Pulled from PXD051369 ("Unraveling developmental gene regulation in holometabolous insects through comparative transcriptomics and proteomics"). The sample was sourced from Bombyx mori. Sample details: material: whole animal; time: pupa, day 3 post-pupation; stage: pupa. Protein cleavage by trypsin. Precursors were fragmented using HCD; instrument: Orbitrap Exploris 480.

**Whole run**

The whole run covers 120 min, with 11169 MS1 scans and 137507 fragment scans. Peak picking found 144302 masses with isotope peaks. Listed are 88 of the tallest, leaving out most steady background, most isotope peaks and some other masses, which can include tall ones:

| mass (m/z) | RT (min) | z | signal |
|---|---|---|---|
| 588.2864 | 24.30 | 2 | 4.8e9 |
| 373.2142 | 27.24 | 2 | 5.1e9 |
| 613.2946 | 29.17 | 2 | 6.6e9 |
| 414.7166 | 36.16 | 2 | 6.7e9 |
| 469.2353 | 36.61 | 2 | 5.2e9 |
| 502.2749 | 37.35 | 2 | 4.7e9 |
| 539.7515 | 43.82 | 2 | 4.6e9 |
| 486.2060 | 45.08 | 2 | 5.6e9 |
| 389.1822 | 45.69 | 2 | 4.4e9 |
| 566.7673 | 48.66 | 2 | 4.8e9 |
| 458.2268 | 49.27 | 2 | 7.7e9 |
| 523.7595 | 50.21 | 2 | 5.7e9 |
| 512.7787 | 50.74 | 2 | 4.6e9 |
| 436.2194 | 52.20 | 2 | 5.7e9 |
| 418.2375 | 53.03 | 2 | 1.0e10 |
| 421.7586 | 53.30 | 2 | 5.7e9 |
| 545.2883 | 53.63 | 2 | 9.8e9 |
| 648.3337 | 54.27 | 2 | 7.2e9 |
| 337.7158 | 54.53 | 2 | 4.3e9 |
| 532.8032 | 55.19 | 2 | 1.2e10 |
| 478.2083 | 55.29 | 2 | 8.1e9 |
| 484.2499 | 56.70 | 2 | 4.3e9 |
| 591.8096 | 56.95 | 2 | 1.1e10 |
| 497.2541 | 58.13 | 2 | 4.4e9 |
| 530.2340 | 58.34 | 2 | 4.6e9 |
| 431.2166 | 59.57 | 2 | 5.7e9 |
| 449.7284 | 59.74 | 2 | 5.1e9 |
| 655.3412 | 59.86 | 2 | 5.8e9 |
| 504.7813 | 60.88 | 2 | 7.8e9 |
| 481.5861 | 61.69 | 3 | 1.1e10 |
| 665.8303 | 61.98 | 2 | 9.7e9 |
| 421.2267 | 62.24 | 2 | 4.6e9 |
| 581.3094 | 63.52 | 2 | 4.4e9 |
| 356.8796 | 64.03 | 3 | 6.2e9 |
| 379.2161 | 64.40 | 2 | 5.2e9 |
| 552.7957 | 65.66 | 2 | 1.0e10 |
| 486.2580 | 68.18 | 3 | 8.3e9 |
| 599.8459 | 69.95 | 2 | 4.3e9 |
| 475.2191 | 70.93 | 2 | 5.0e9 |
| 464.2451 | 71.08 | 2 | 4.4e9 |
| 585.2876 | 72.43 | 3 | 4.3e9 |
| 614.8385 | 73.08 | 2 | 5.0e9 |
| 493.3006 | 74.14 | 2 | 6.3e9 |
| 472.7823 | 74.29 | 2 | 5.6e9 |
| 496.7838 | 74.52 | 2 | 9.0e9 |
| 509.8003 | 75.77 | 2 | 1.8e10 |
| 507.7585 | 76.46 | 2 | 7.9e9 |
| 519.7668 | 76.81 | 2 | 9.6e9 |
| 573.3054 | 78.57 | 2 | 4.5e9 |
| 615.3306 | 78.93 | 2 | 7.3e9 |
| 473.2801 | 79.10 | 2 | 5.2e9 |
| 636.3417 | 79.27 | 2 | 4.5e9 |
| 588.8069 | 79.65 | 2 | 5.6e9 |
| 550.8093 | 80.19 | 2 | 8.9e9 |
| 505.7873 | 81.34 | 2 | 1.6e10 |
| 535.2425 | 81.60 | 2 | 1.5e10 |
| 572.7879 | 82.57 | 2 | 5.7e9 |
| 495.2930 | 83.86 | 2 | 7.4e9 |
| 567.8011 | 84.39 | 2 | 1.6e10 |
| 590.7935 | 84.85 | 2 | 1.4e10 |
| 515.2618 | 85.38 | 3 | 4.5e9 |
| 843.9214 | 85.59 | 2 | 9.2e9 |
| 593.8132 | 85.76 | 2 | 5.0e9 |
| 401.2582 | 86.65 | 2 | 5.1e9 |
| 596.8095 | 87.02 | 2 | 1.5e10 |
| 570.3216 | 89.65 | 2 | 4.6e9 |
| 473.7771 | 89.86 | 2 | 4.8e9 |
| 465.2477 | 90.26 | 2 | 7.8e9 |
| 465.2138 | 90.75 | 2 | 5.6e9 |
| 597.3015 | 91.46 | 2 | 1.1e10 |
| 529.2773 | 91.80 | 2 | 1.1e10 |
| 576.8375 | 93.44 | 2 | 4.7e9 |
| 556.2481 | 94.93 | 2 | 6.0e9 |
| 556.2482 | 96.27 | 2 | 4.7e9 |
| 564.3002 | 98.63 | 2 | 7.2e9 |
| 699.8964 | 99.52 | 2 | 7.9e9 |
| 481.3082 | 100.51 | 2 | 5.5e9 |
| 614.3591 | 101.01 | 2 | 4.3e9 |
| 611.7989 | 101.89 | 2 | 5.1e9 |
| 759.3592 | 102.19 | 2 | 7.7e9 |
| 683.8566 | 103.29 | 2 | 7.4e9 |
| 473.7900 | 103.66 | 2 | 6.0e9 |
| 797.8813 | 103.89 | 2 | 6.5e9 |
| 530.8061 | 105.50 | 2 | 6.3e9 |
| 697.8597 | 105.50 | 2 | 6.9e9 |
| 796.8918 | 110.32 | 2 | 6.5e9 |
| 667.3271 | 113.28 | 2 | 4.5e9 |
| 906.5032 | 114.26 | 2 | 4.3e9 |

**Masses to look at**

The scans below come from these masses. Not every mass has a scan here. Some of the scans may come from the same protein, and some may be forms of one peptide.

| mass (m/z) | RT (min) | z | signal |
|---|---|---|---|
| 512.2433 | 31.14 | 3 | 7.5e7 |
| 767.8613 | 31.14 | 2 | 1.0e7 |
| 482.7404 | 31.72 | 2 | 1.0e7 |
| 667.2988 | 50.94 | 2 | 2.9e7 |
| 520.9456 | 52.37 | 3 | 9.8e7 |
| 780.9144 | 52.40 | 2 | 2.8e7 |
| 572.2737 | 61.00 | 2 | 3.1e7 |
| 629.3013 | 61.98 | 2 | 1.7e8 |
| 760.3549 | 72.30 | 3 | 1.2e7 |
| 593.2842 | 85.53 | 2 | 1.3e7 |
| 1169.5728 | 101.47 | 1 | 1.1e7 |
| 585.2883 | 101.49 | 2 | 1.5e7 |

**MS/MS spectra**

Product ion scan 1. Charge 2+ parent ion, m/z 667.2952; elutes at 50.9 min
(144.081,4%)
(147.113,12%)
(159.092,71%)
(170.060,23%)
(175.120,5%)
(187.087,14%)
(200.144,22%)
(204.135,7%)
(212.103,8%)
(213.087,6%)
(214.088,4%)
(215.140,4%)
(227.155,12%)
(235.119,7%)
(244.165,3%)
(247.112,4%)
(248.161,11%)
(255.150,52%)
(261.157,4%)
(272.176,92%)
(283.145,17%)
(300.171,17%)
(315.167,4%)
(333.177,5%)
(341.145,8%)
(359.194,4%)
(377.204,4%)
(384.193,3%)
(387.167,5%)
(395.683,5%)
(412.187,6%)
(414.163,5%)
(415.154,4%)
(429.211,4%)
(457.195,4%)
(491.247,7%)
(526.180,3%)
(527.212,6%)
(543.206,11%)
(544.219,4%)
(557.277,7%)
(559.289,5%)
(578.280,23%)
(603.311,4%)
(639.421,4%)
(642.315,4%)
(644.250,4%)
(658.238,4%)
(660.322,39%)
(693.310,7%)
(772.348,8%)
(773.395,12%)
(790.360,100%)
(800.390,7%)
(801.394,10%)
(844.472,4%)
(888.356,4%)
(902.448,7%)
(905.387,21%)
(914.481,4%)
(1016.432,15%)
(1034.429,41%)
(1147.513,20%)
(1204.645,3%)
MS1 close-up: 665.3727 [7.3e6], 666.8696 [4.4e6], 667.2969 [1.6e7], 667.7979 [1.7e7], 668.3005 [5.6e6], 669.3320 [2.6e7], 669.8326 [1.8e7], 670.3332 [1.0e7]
Rank 1: WLEDPDSNETK
Conf.: very likely
From: Prolyl endopeptidase (A0A8R2LWT0)
Marked peaks:
m/z 147.11: y1
m/z 248.16: y2
m/z 377.20: y3
m/z 491.25: y4
m/z 578.28: y5
m/z 693.31: y6
m/z 790.36: y7
m/z 395.68: y7(2+)
m/z 905.39: y8
m/z 1034.43: y9
m/z 1147.51: y10
m/z 300.17: b2
m/z 429.21: b3
m/z 359.19: y3-H2O
m/z 772.35: y7-H2O
m/z 387.17: y7-NH3(2+)
m/z 888.36: y8-NH3
m/z 272.18: a2
m/z 213.09: DP internal
m/z 414.16: PDSN internal
m/z 543.21: PDSNE internal
m/z 644.25: PDSNET internal
m/z 159.09: imm W

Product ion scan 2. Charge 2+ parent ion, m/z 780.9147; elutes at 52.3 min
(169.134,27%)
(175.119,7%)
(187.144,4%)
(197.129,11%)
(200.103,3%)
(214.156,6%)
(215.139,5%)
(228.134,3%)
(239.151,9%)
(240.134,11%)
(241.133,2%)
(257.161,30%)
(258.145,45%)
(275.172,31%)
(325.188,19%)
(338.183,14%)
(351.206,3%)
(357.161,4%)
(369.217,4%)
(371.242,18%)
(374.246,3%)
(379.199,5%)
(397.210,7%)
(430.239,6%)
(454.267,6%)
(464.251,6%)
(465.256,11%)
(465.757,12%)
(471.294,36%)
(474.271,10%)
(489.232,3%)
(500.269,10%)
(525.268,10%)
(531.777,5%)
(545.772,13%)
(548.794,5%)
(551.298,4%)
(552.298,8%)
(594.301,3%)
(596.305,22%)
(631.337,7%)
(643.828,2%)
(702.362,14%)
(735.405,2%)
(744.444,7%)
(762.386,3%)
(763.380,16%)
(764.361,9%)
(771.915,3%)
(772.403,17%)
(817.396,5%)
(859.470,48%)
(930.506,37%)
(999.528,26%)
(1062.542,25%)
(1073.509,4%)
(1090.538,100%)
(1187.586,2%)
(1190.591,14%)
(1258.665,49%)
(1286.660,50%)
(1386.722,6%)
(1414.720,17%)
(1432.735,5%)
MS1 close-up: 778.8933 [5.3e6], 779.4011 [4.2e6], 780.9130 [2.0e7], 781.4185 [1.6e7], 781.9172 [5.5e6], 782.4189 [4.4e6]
Rank 1: ITRPYLDAC(+57.02)PVQK
Conf.: near certain
From: Prolyl endopeptidase (A0A8R2LWT0)
Marked peaks:
m/z 275.17: y2
m/z 471.29: y4
m/z 702.36: y6
m/z 817.40: y7
m/z 1190.59: y10
m/z 215.14: b2
m/z 371.24: b3
m/z 744.44: b6
m/z 859.47: b7
m/z 430.24: b7(2+)
m/z 930.51: b8
m/z 465.76: b8(2+)
m/z 1090.54: b9
m/z 545.77: b9(2+)
m/z 1187.59: b10
m/z 594.30: b10(2+)
m/z 1286.66: b11
m/z 643.83: b11(2+)
m/z 1414.72: b12
m/z 257.16: y2-H2O
m/z 258.15: y2-NH3
m/z 454.27: y4-NH3
m/z 197.13: b2-H2O
m/z 1073.51: b9-NH3
m/z 187.14: a2
m/z 1062.54: a9
m/z 1258.67: a11
m/z 1386.72: a12
m/z 771.92: parent-H2O(2+)
m/z 772.40: parent-NH3(2+)
m/z 228.13: VQ internal
m/z 325.19: PVQ internal
m/z 357.16: C(+57.02)PV internal
m/z 489.23: PYLD internal

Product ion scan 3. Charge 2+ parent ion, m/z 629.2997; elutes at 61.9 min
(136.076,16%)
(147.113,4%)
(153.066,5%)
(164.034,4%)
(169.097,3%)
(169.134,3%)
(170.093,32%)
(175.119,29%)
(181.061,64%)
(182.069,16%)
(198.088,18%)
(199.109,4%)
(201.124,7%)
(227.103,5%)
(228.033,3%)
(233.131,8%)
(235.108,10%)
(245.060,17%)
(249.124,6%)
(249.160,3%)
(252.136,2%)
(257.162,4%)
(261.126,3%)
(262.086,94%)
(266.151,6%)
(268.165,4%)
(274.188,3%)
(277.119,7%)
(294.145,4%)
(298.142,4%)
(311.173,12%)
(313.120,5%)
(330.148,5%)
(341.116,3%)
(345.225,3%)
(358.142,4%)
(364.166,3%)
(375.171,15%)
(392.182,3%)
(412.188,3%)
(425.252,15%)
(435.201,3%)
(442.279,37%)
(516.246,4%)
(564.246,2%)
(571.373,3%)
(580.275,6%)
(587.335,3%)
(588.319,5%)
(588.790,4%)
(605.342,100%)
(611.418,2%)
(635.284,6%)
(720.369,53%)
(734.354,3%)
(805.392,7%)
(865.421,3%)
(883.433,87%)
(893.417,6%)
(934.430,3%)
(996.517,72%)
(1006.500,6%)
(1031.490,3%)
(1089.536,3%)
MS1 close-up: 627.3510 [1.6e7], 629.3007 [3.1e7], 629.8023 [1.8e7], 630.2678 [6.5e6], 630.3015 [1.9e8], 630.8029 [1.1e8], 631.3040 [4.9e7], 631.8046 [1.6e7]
Rank 1: NM(+15.99)LYDYPAVR
Conf.: near certain
From: Prolyl endopeptidase (A0A8R2LWT0)
Marked peaks:
m/z 175.12: y1
m/z 274.19: y2
m/z 345.23: y3
m/z 442.28: y4
m/z 605.34: y5
m/z 720.37: y6
m/z 883.43: y7
m/z 996.52: y8
m/z 262.09: b2
m/z 375.17: b3
m/z 257.16: y2-NH3
m/z 425.25: y4-NH3
m/z 588.32: y5-NH3
m/z 865.42: y7-H2O
m/z 198.09: b2-CH4SO
m/z 245.06: b2-NH3
m/z 311.17: b3-CH4SO
m/z 358.14: b3-NH3
m/z 169.10: PA internal
m/z 233.13: M(+15.99)L-CO internal
m/z 261.13: M(+15.99)L internal
m/z 268.17: PAV internal
m/z 392.18: LYD internal
m/z 136.08: imm Y

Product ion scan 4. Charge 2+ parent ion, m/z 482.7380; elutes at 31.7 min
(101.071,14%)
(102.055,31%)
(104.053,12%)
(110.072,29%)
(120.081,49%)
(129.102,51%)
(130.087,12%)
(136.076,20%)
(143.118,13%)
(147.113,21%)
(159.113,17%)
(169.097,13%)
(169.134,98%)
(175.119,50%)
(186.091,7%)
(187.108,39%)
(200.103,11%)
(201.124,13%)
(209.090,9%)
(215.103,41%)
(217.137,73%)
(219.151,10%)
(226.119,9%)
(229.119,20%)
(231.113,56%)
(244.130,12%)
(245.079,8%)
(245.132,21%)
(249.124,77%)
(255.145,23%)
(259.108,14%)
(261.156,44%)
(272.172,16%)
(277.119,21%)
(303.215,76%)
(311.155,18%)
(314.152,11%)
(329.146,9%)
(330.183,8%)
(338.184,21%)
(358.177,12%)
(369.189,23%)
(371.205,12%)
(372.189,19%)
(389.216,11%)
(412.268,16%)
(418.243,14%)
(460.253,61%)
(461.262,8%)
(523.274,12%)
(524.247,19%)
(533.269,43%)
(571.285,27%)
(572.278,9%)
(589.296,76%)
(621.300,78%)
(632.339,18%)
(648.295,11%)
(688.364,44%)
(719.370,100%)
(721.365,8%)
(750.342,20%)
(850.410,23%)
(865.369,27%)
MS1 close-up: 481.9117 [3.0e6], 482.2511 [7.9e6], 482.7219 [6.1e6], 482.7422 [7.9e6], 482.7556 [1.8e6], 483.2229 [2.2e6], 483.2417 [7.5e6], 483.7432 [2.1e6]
Rank 1: EFVEAQNK
Conf.: very likely
From: Prolyl endopeptidase (A0A8R2LWT0)
Marked peaks:
m/z 147.11: y1
m/z 261.16: y2
m/z 389.22: y3
m/z 460.25: y4
m/z 589.30: y5
m/z 688.36: y6
m/z 277.12: b2
m/z 129.10: y1-H2O
m/z 130.09: y1-NH3
m/z 244.13: y2-NH3
m/z 371.21: y3-H2O
m/z 372.19: y3-NH3
m/z 571.29: y5-H2O
m/z 259.11: b2-H2O
m/z 358.18: b3-H2O
m/z 102.06: a1
m/z 249.12: a2
m/z 329.15: EAQ internal
m/z 101.07: imm Q
m/z 120.08: imm F
Apparently also in the isolation window: VDEPGEYR [z=2] - y1 175.12, b2 215.10, y2 338.18, y4 524.25, y5 621.30, y6 750.34, y7 865.37

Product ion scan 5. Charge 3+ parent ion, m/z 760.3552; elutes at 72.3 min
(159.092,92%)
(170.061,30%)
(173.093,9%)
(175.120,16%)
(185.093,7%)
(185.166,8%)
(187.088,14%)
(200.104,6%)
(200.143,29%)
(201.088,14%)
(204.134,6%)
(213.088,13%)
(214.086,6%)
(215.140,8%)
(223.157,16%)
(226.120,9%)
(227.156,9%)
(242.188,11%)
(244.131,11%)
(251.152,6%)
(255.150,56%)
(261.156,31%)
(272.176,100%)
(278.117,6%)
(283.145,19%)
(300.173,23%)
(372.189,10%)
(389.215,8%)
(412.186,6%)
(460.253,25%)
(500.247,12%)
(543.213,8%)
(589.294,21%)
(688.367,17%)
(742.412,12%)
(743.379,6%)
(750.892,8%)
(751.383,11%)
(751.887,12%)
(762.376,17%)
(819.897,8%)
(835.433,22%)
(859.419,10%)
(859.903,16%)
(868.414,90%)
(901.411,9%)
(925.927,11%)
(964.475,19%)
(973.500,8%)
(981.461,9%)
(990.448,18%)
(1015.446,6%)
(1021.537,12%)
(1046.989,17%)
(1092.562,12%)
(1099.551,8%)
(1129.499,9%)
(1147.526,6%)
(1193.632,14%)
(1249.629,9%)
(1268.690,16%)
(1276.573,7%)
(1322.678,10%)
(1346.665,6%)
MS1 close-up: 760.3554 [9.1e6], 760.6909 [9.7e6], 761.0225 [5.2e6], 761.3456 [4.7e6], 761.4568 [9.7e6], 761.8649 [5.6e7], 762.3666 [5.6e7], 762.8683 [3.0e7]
Against scan 1, this peptide measures about 945.47 Da heavier. The peaks in common include scan 1's b2. Moved by the same mass, divided by the ion's charge: that scan's y1 to 1092.56 (y9 here), y2 to 1193.63 (y10 here), y3 to 1322.68 (y11 here), y7(2+) to 868.41 (y15(2+) here).
Rank 1: WLEDPDSNETKEFVEAQNK
Conf.: near certain
From: Prolyl endopeptidase (A0A8R2LWT0)
Marked peaks:
m/z 261.16: y2
m/z 389.22: y3
m/z 460.25: y4
m/z 589.29: y5
m/z 688.37: y6
m/z 835.43: y7
m/z 964.48: y8
m/z 1092.56: y9
m/z 1193.63: y10
m/z 1322.68: y11
m/z 762.38: y13(2+)
m/z 819.90: y14(2+)
m/z 868.41: y15(2+)
m/z 925.93: y16(2+)
m/z 990.45: y17(2+)
m/z 1046.99: y18(2+)
m/z 300.17: b2
m/z 244.13: y2-NH3
m/z 372.19: y3-NH3
m/z 859.42: y15-H2O(2+)
m/z 859.90: y15-NH3(2+)
m/z 901.41: b15-H2O(2+)
m/z 272.18: a2
m/z 173.09: EA-CO internal
m/z 185.09: DP-CO internal
m/z 200.10: AQ internal
m/z 201.09: EA internal
m/z 213.09: DP internal
m/z 159.09: imm W

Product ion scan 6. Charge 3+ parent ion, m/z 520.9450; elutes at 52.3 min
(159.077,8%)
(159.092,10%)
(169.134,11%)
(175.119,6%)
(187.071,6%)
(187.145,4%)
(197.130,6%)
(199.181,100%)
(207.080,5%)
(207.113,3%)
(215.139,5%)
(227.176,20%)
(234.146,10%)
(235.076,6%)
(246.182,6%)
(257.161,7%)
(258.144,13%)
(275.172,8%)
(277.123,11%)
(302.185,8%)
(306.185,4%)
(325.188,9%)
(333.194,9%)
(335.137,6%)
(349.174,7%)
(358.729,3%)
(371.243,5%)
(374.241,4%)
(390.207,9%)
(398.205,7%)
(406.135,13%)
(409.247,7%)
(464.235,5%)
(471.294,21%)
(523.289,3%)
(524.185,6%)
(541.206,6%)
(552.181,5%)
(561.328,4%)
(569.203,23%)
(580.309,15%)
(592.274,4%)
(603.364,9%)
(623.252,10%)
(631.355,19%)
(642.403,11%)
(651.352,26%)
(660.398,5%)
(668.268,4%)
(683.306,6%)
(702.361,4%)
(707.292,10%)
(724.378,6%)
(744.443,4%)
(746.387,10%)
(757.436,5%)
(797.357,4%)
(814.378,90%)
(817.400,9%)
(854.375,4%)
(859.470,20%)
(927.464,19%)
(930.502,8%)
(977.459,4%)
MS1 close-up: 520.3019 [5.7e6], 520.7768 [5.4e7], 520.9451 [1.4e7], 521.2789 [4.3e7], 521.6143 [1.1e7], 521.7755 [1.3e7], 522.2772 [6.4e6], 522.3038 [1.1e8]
The same neutral mass as scan 2, at another charge and at about the same time. Recurring here: scan 2's b3, b6, b7, b8, y2, y4, y6 and y7.
Rank 1: ITRPYLDAC(+57.02)PVQK
Conf.: near certain
From: Prolyl endopeptidase (A0A8R2LWT0)
Marked peaks:
m/z 275.17: y2
m/z 374.24: y3
m/z 471.29: y4
m/z 702.36: y6
m/z 817.40: y7
m/z 724.38: y12(2+)
m/z 215.14: b2
m/z 371.24: b3
m/z 631.36: b5
m/z 744.44: b6
m/z 859.47: b7
m/z 930.50: b8
m/z 257.16: y2-H2O
m/z 258.14: y2-NH3
m/z 197.13: b2-H2O
m/z 187.15: a2
m/z 603.36: a5

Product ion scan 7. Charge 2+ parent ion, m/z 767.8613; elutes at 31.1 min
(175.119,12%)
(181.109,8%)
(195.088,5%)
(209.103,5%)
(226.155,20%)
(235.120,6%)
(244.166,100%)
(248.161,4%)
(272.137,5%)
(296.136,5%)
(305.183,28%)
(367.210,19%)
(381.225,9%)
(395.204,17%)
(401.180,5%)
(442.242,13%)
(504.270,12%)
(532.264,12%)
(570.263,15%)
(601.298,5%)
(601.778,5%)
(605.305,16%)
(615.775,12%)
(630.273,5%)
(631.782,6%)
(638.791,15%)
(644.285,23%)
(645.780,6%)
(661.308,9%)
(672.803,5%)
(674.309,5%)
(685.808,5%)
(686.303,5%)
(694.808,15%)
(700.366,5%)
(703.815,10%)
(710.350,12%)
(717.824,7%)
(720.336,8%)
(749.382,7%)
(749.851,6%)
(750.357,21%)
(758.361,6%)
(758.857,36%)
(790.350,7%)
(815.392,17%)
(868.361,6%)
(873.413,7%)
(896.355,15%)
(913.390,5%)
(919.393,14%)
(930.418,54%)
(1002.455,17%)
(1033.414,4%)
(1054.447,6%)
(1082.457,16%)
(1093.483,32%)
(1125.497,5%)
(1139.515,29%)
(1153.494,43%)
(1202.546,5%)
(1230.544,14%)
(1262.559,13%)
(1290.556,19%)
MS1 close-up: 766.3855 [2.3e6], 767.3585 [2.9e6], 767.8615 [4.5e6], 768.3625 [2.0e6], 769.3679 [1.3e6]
Rank 1: RDETVVDDYHGTK
Conf.: near certain
From: Prolyl endopeptidase (A0A8R2LWT0)
Marked peaks:
m/z 248.16: y2
m/z 305.18: y3
m/z 442.24: y4
m/z 605.31: y5
m/z 720.34: y6
m/z 272.14: b2
m/z 401.18: b3
m/z 601.30: b5
m/z 700.37: b6
m/z 815.39: b7
m/z 930.42: b8
m/z 1093.48: b9
m/z 1230.54: b10
m/z 615.78: b10(2+)
m/z 644.29: b11(2+)
m/z 694.81: b12(2+)
m/z 913.39: b8-NH3
m/z 685.81: b12-H2O(2+)
m/z 1202.55: a10
m/z 758.86: parent-H2O(2+)
m/z 296.14: HGT internal
m/z 686.30: b12-H2O(2+) M+1

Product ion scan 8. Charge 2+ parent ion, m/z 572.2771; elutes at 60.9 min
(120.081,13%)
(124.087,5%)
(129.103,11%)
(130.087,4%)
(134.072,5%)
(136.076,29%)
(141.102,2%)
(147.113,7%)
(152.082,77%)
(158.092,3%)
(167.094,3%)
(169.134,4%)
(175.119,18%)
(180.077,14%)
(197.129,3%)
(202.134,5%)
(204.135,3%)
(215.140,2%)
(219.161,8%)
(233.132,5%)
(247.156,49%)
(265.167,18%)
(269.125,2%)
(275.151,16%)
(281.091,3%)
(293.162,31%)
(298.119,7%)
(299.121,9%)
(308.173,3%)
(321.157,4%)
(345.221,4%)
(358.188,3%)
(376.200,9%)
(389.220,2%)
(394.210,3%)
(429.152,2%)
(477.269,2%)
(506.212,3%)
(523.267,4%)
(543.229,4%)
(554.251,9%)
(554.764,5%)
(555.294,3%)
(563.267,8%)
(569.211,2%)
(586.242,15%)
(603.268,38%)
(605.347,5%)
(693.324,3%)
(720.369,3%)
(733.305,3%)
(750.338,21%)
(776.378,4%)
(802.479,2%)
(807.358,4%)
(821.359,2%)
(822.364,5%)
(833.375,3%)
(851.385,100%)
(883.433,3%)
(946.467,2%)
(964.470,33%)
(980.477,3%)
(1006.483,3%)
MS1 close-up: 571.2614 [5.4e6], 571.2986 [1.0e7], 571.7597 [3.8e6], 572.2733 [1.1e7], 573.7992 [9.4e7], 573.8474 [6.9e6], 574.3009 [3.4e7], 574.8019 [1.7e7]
Against scan 3, the neutral mass is about 114.05 Da lighter. Recurring here: that scan's y1, y5, y6 and y7.
Rank 1: M(+15.99)LYDYPAVR
Conf.: very likely
From: Prolyl endopeptidase (A0A8R2LWT0)
Marked peaks:
m/z 175.12: y1
m/z 605.35: y5
m/z 720.37: y6
m/z 883.43: y7
m/z 158.09: y1-NH3
m/z 197.13: b2-CH4SO
m/z 233.13: a2
m/z 136.08: imm Y

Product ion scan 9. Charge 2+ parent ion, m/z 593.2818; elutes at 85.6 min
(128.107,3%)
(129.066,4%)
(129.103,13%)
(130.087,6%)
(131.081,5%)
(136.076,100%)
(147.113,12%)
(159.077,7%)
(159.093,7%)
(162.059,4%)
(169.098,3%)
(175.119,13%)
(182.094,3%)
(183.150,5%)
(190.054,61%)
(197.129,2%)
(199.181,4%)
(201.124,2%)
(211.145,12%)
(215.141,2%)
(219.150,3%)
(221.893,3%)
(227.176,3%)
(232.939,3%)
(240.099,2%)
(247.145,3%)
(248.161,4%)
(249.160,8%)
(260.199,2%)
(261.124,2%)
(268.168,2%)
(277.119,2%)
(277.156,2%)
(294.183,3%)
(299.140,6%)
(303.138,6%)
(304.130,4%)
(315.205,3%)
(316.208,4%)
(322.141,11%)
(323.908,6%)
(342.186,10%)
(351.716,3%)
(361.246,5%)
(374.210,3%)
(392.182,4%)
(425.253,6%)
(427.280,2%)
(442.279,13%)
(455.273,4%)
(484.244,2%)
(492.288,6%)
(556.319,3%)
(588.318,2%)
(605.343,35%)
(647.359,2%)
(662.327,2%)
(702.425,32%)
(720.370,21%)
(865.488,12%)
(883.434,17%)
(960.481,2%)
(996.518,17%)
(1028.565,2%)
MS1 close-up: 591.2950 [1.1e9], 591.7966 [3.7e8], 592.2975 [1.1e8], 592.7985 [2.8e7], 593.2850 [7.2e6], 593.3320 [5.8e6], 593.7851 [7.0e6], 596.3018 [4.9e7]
Against scan 8, this peptide measures about 42.01 Da heavier. The peaks in common include scan 8's y1, y5, y6 and y7.
Rank 1: (+42.01)-M(+15.99)LYDYPAVR
Conf.: very likely
From: Prolyl endopeptidase (A0A8R2LWT0)
Marked peaks:
m/z 175.12: y1
m/z 442.28: y4
m/z 605.34: y5
m/z 720.37: y6
m/z 883.43: y7
m/z 996.52: y8
m/z 190.05: b1
m/z 303.14: b2
m/z 425.25: y4-NH3
m/z 588.32: y5-NH3
m/z 162.06: a1
m/z 169.10: PA internal
m/z 249.16: LY-CO internal
m/z 261.12: YP internal
m/z 268.17: PAV internal
m/z 277.16: LY internal
m/z 392.18: LYD internal
m/z 136.08: imm Y
Apparently also in the isolation window: TGYYPLMLTK [z=2] - y1 147.11, b2 159.08, y2 248.16, b3 322.14, y3 361.25, y4 492.29, y6 702.43, y7 865.49

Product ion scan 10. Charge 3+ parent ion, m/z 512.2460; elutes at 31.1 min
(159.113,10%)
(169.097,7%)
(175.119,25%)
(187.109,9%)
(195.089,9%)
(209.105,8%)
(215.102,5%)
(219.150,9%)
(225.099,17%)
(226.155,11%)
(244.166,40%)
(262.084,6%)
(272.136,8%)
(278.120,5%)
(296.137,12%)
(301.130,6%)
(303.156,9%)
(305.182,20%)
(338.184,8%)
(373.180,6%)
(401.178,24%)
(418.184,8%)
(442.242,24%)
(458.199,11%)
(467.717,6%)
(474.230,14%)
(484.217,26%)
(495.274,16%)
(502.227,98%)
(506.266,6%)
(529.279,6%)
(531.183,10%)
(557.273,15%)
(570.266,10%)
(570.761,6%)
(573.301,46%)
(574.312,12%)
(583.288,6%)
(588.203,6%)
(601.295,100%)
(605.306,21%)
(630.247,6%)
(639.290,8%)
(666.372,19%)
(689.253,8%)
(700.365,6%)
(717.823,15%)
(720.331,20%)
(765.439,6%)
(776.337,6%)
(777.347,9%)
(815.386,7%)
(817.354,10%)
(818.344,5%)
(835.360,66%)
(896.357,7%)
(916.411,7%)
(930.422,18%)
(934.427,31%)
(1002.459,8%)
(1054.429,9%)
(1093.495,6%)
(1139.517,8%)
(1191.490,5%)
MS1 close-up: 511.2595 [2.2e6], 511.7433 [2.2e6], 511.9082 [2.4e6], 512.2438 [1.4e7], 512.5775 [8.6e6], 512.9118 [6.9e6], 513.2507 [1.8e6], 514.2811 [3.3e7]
The same neutral mass as scan 7, at another charge and at about the same time. Shared peaks include that scan's b5, b6, b7, b8, y3, y4, y5 and y6.
Rank 1: RDETVVDDYHGTK
Conf.: near certain
From: Prolyl endopeptidase (A0A8R2LWT0)
Marked peaks:
m/z 305.18: y3
m/z 442.24: y4
m/z 605.31: y5
m/z 303.16: y5(2+)
m/z 720.33: y6
m/z 835.36: y7
m/z 418.18: y7(2+)
m/z 934.43: y8
m/z 467.72: y8(2+)
m/z 272.14: b2
m/z 401.18: b3
m/z 502.23: b4
m/z 601.30: b5
m/z 700.37: b6
m/z 815.39: b7
m/z 930.42: b8
m/z 817.35: y7-H2O
m/z 916.41: y8-H2O
m/z 484.22: b4-H2O
m/z 583.29: b5-H2O
m/z 373.18: a3
m/z 474.23: a4
m/z 573.30: a5
m/z 187.11: VD-CO internal
m/z 195.09: HG internal
m/z 215.10: VD internal
m/z 296.14: HGT internal
m/z 301.13: YH internal
m/z 531.18: DDYH internal

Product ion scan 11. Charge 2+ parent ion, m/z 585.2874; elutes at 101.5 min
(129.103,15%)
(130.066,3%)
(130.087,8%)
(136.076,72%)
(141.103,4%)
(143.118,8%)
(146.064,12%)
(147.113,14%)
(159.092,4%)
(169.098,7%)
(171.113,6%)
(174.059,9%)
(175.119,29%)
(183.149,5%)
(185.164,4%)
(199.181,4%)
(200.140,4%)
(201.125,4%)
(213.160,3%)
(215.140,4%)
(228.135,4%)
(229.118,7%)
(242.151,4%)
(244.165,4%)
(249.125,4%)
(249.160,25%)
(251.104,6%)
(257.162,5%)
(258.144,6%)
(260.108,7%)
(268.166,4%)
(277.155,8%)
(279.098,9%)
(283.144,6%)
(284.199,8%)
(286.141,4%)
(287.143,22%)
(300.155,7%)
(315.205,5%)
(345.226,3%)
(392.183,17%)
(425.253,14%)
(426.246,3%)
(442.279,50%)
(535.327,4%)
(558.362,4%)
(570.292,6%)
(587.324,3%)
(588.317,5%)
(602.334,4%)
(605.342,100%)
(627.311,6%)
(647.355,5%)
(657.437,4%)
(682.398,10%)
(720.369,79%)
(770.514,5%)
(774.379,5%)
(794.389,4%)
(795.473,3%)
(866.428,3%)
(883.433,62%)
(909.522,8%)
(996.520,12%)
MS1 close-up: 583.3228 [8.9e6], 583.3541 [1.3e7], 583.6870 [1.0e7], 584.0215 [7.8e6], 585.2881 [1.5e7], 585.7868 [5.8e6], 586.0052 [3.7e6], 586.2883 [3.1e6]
Relative to scan 9, the neutral mass is about 15.99 Da lighter. The peaks in common include scan 9's y1, y4, y5, y6, y7 and y8. Moved by the same mass: that scan's b1 to 174.06, b2 to 287.14.
Rank 1: (+42.01)-MLYDYPAVR
Conf.: near certain
From: Prolyl endopeptidase (A0A8R2LWT0)
Marked peaks:
m/z 175.12: y1
m/z 345.23: y3
m/z 442.28: y4
m/z 605.34: y5
m/z 720.37: y6
m/z 883.43: y7
m/z 996.52: y8
m/z 174.06: b1
m/z 287.14: b2
m/z 257.16: y2-NH3
m/z 425.25: y4-NH3
m/z 588.32: y5-NH3
m/z 146.06: a1
m/z 141.10: PA-CO internal
m/z 143.12: AV-CO internal
m/z 169.10: PA internal
m/z 171.11: AV internal
m/z 249.16: LY-CO internal
m/z 251.10: YD-CO internal
m/z 268.17: PAV internal
m/z 277.16: LY internal
m/z 279.10: YD internal
m/z 392.18: LYD internal
m/z 136.08: imm Y

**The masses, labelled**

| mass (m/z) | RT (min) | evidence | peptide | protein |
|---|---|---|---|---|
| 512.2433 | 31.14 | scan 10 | RDETVVDDYHGTK | Prolyl endopeptidase (A0A8R2LWT0) |
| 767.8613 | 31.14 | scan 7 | RDETVVDDYHGTK | Prolyl endopeptidase (A0A8R2LWT0) |
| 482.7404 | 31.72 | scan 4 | EFVEAQNK | Prolyl endopeptidase (A0A8R2LWT0) |
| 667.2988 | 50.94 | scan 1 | WLEDPDSNETK | Prolyl endopeptidase (A0A8R2LWT0) |
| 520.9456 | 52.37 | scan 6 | ITRPYLDAC(+57.02)PVQK | Prolyl endopeptidase (A0A8R2LWT0) |
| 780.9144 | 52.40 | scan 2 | ITRPYLDAC(+57.02)PVQK | Prolyl endopeptidase (A0A8R2LWT0) |
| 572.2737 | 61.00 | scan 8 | M(+15.99)LYDYPAVR | Prolyl endopeptidase (A0A8R2LWT0) |
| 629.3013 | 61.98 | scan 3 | NM(+15.99)LYDYPAVR | Prolyl endopeptidase (A0A8R2LWT0) |
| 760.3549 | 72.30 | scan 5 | WLEDPDSNETKEFVEAQNK | Prolyl endopeptidase (A0A8R2LWT0) |
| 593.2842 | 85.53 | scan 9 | (+42.01)-M(+15.99)LYDYPAVR | Prolyl endopeptidase (A0A8R2LWT0) |
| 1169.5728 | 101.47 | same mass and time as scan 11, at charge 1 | (+42.01)-MLYDYPAVR | Prolyl endopeptidase (A0A8R2LWT0) |
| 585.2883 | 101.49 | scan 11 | (+42.01)-MLYDYPAVR | Prolyl endopeptidase (A0A8R2LWT0) |

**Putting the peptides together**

- Scans 1, 2, 3, 4, 5, 6, 7, 8, 9, 10 and 11: 7 peptides of Prolyl endopeptidase (A0A8R2LWT0). These scans cover residues 59-81 and 88-119 of its 766 residues.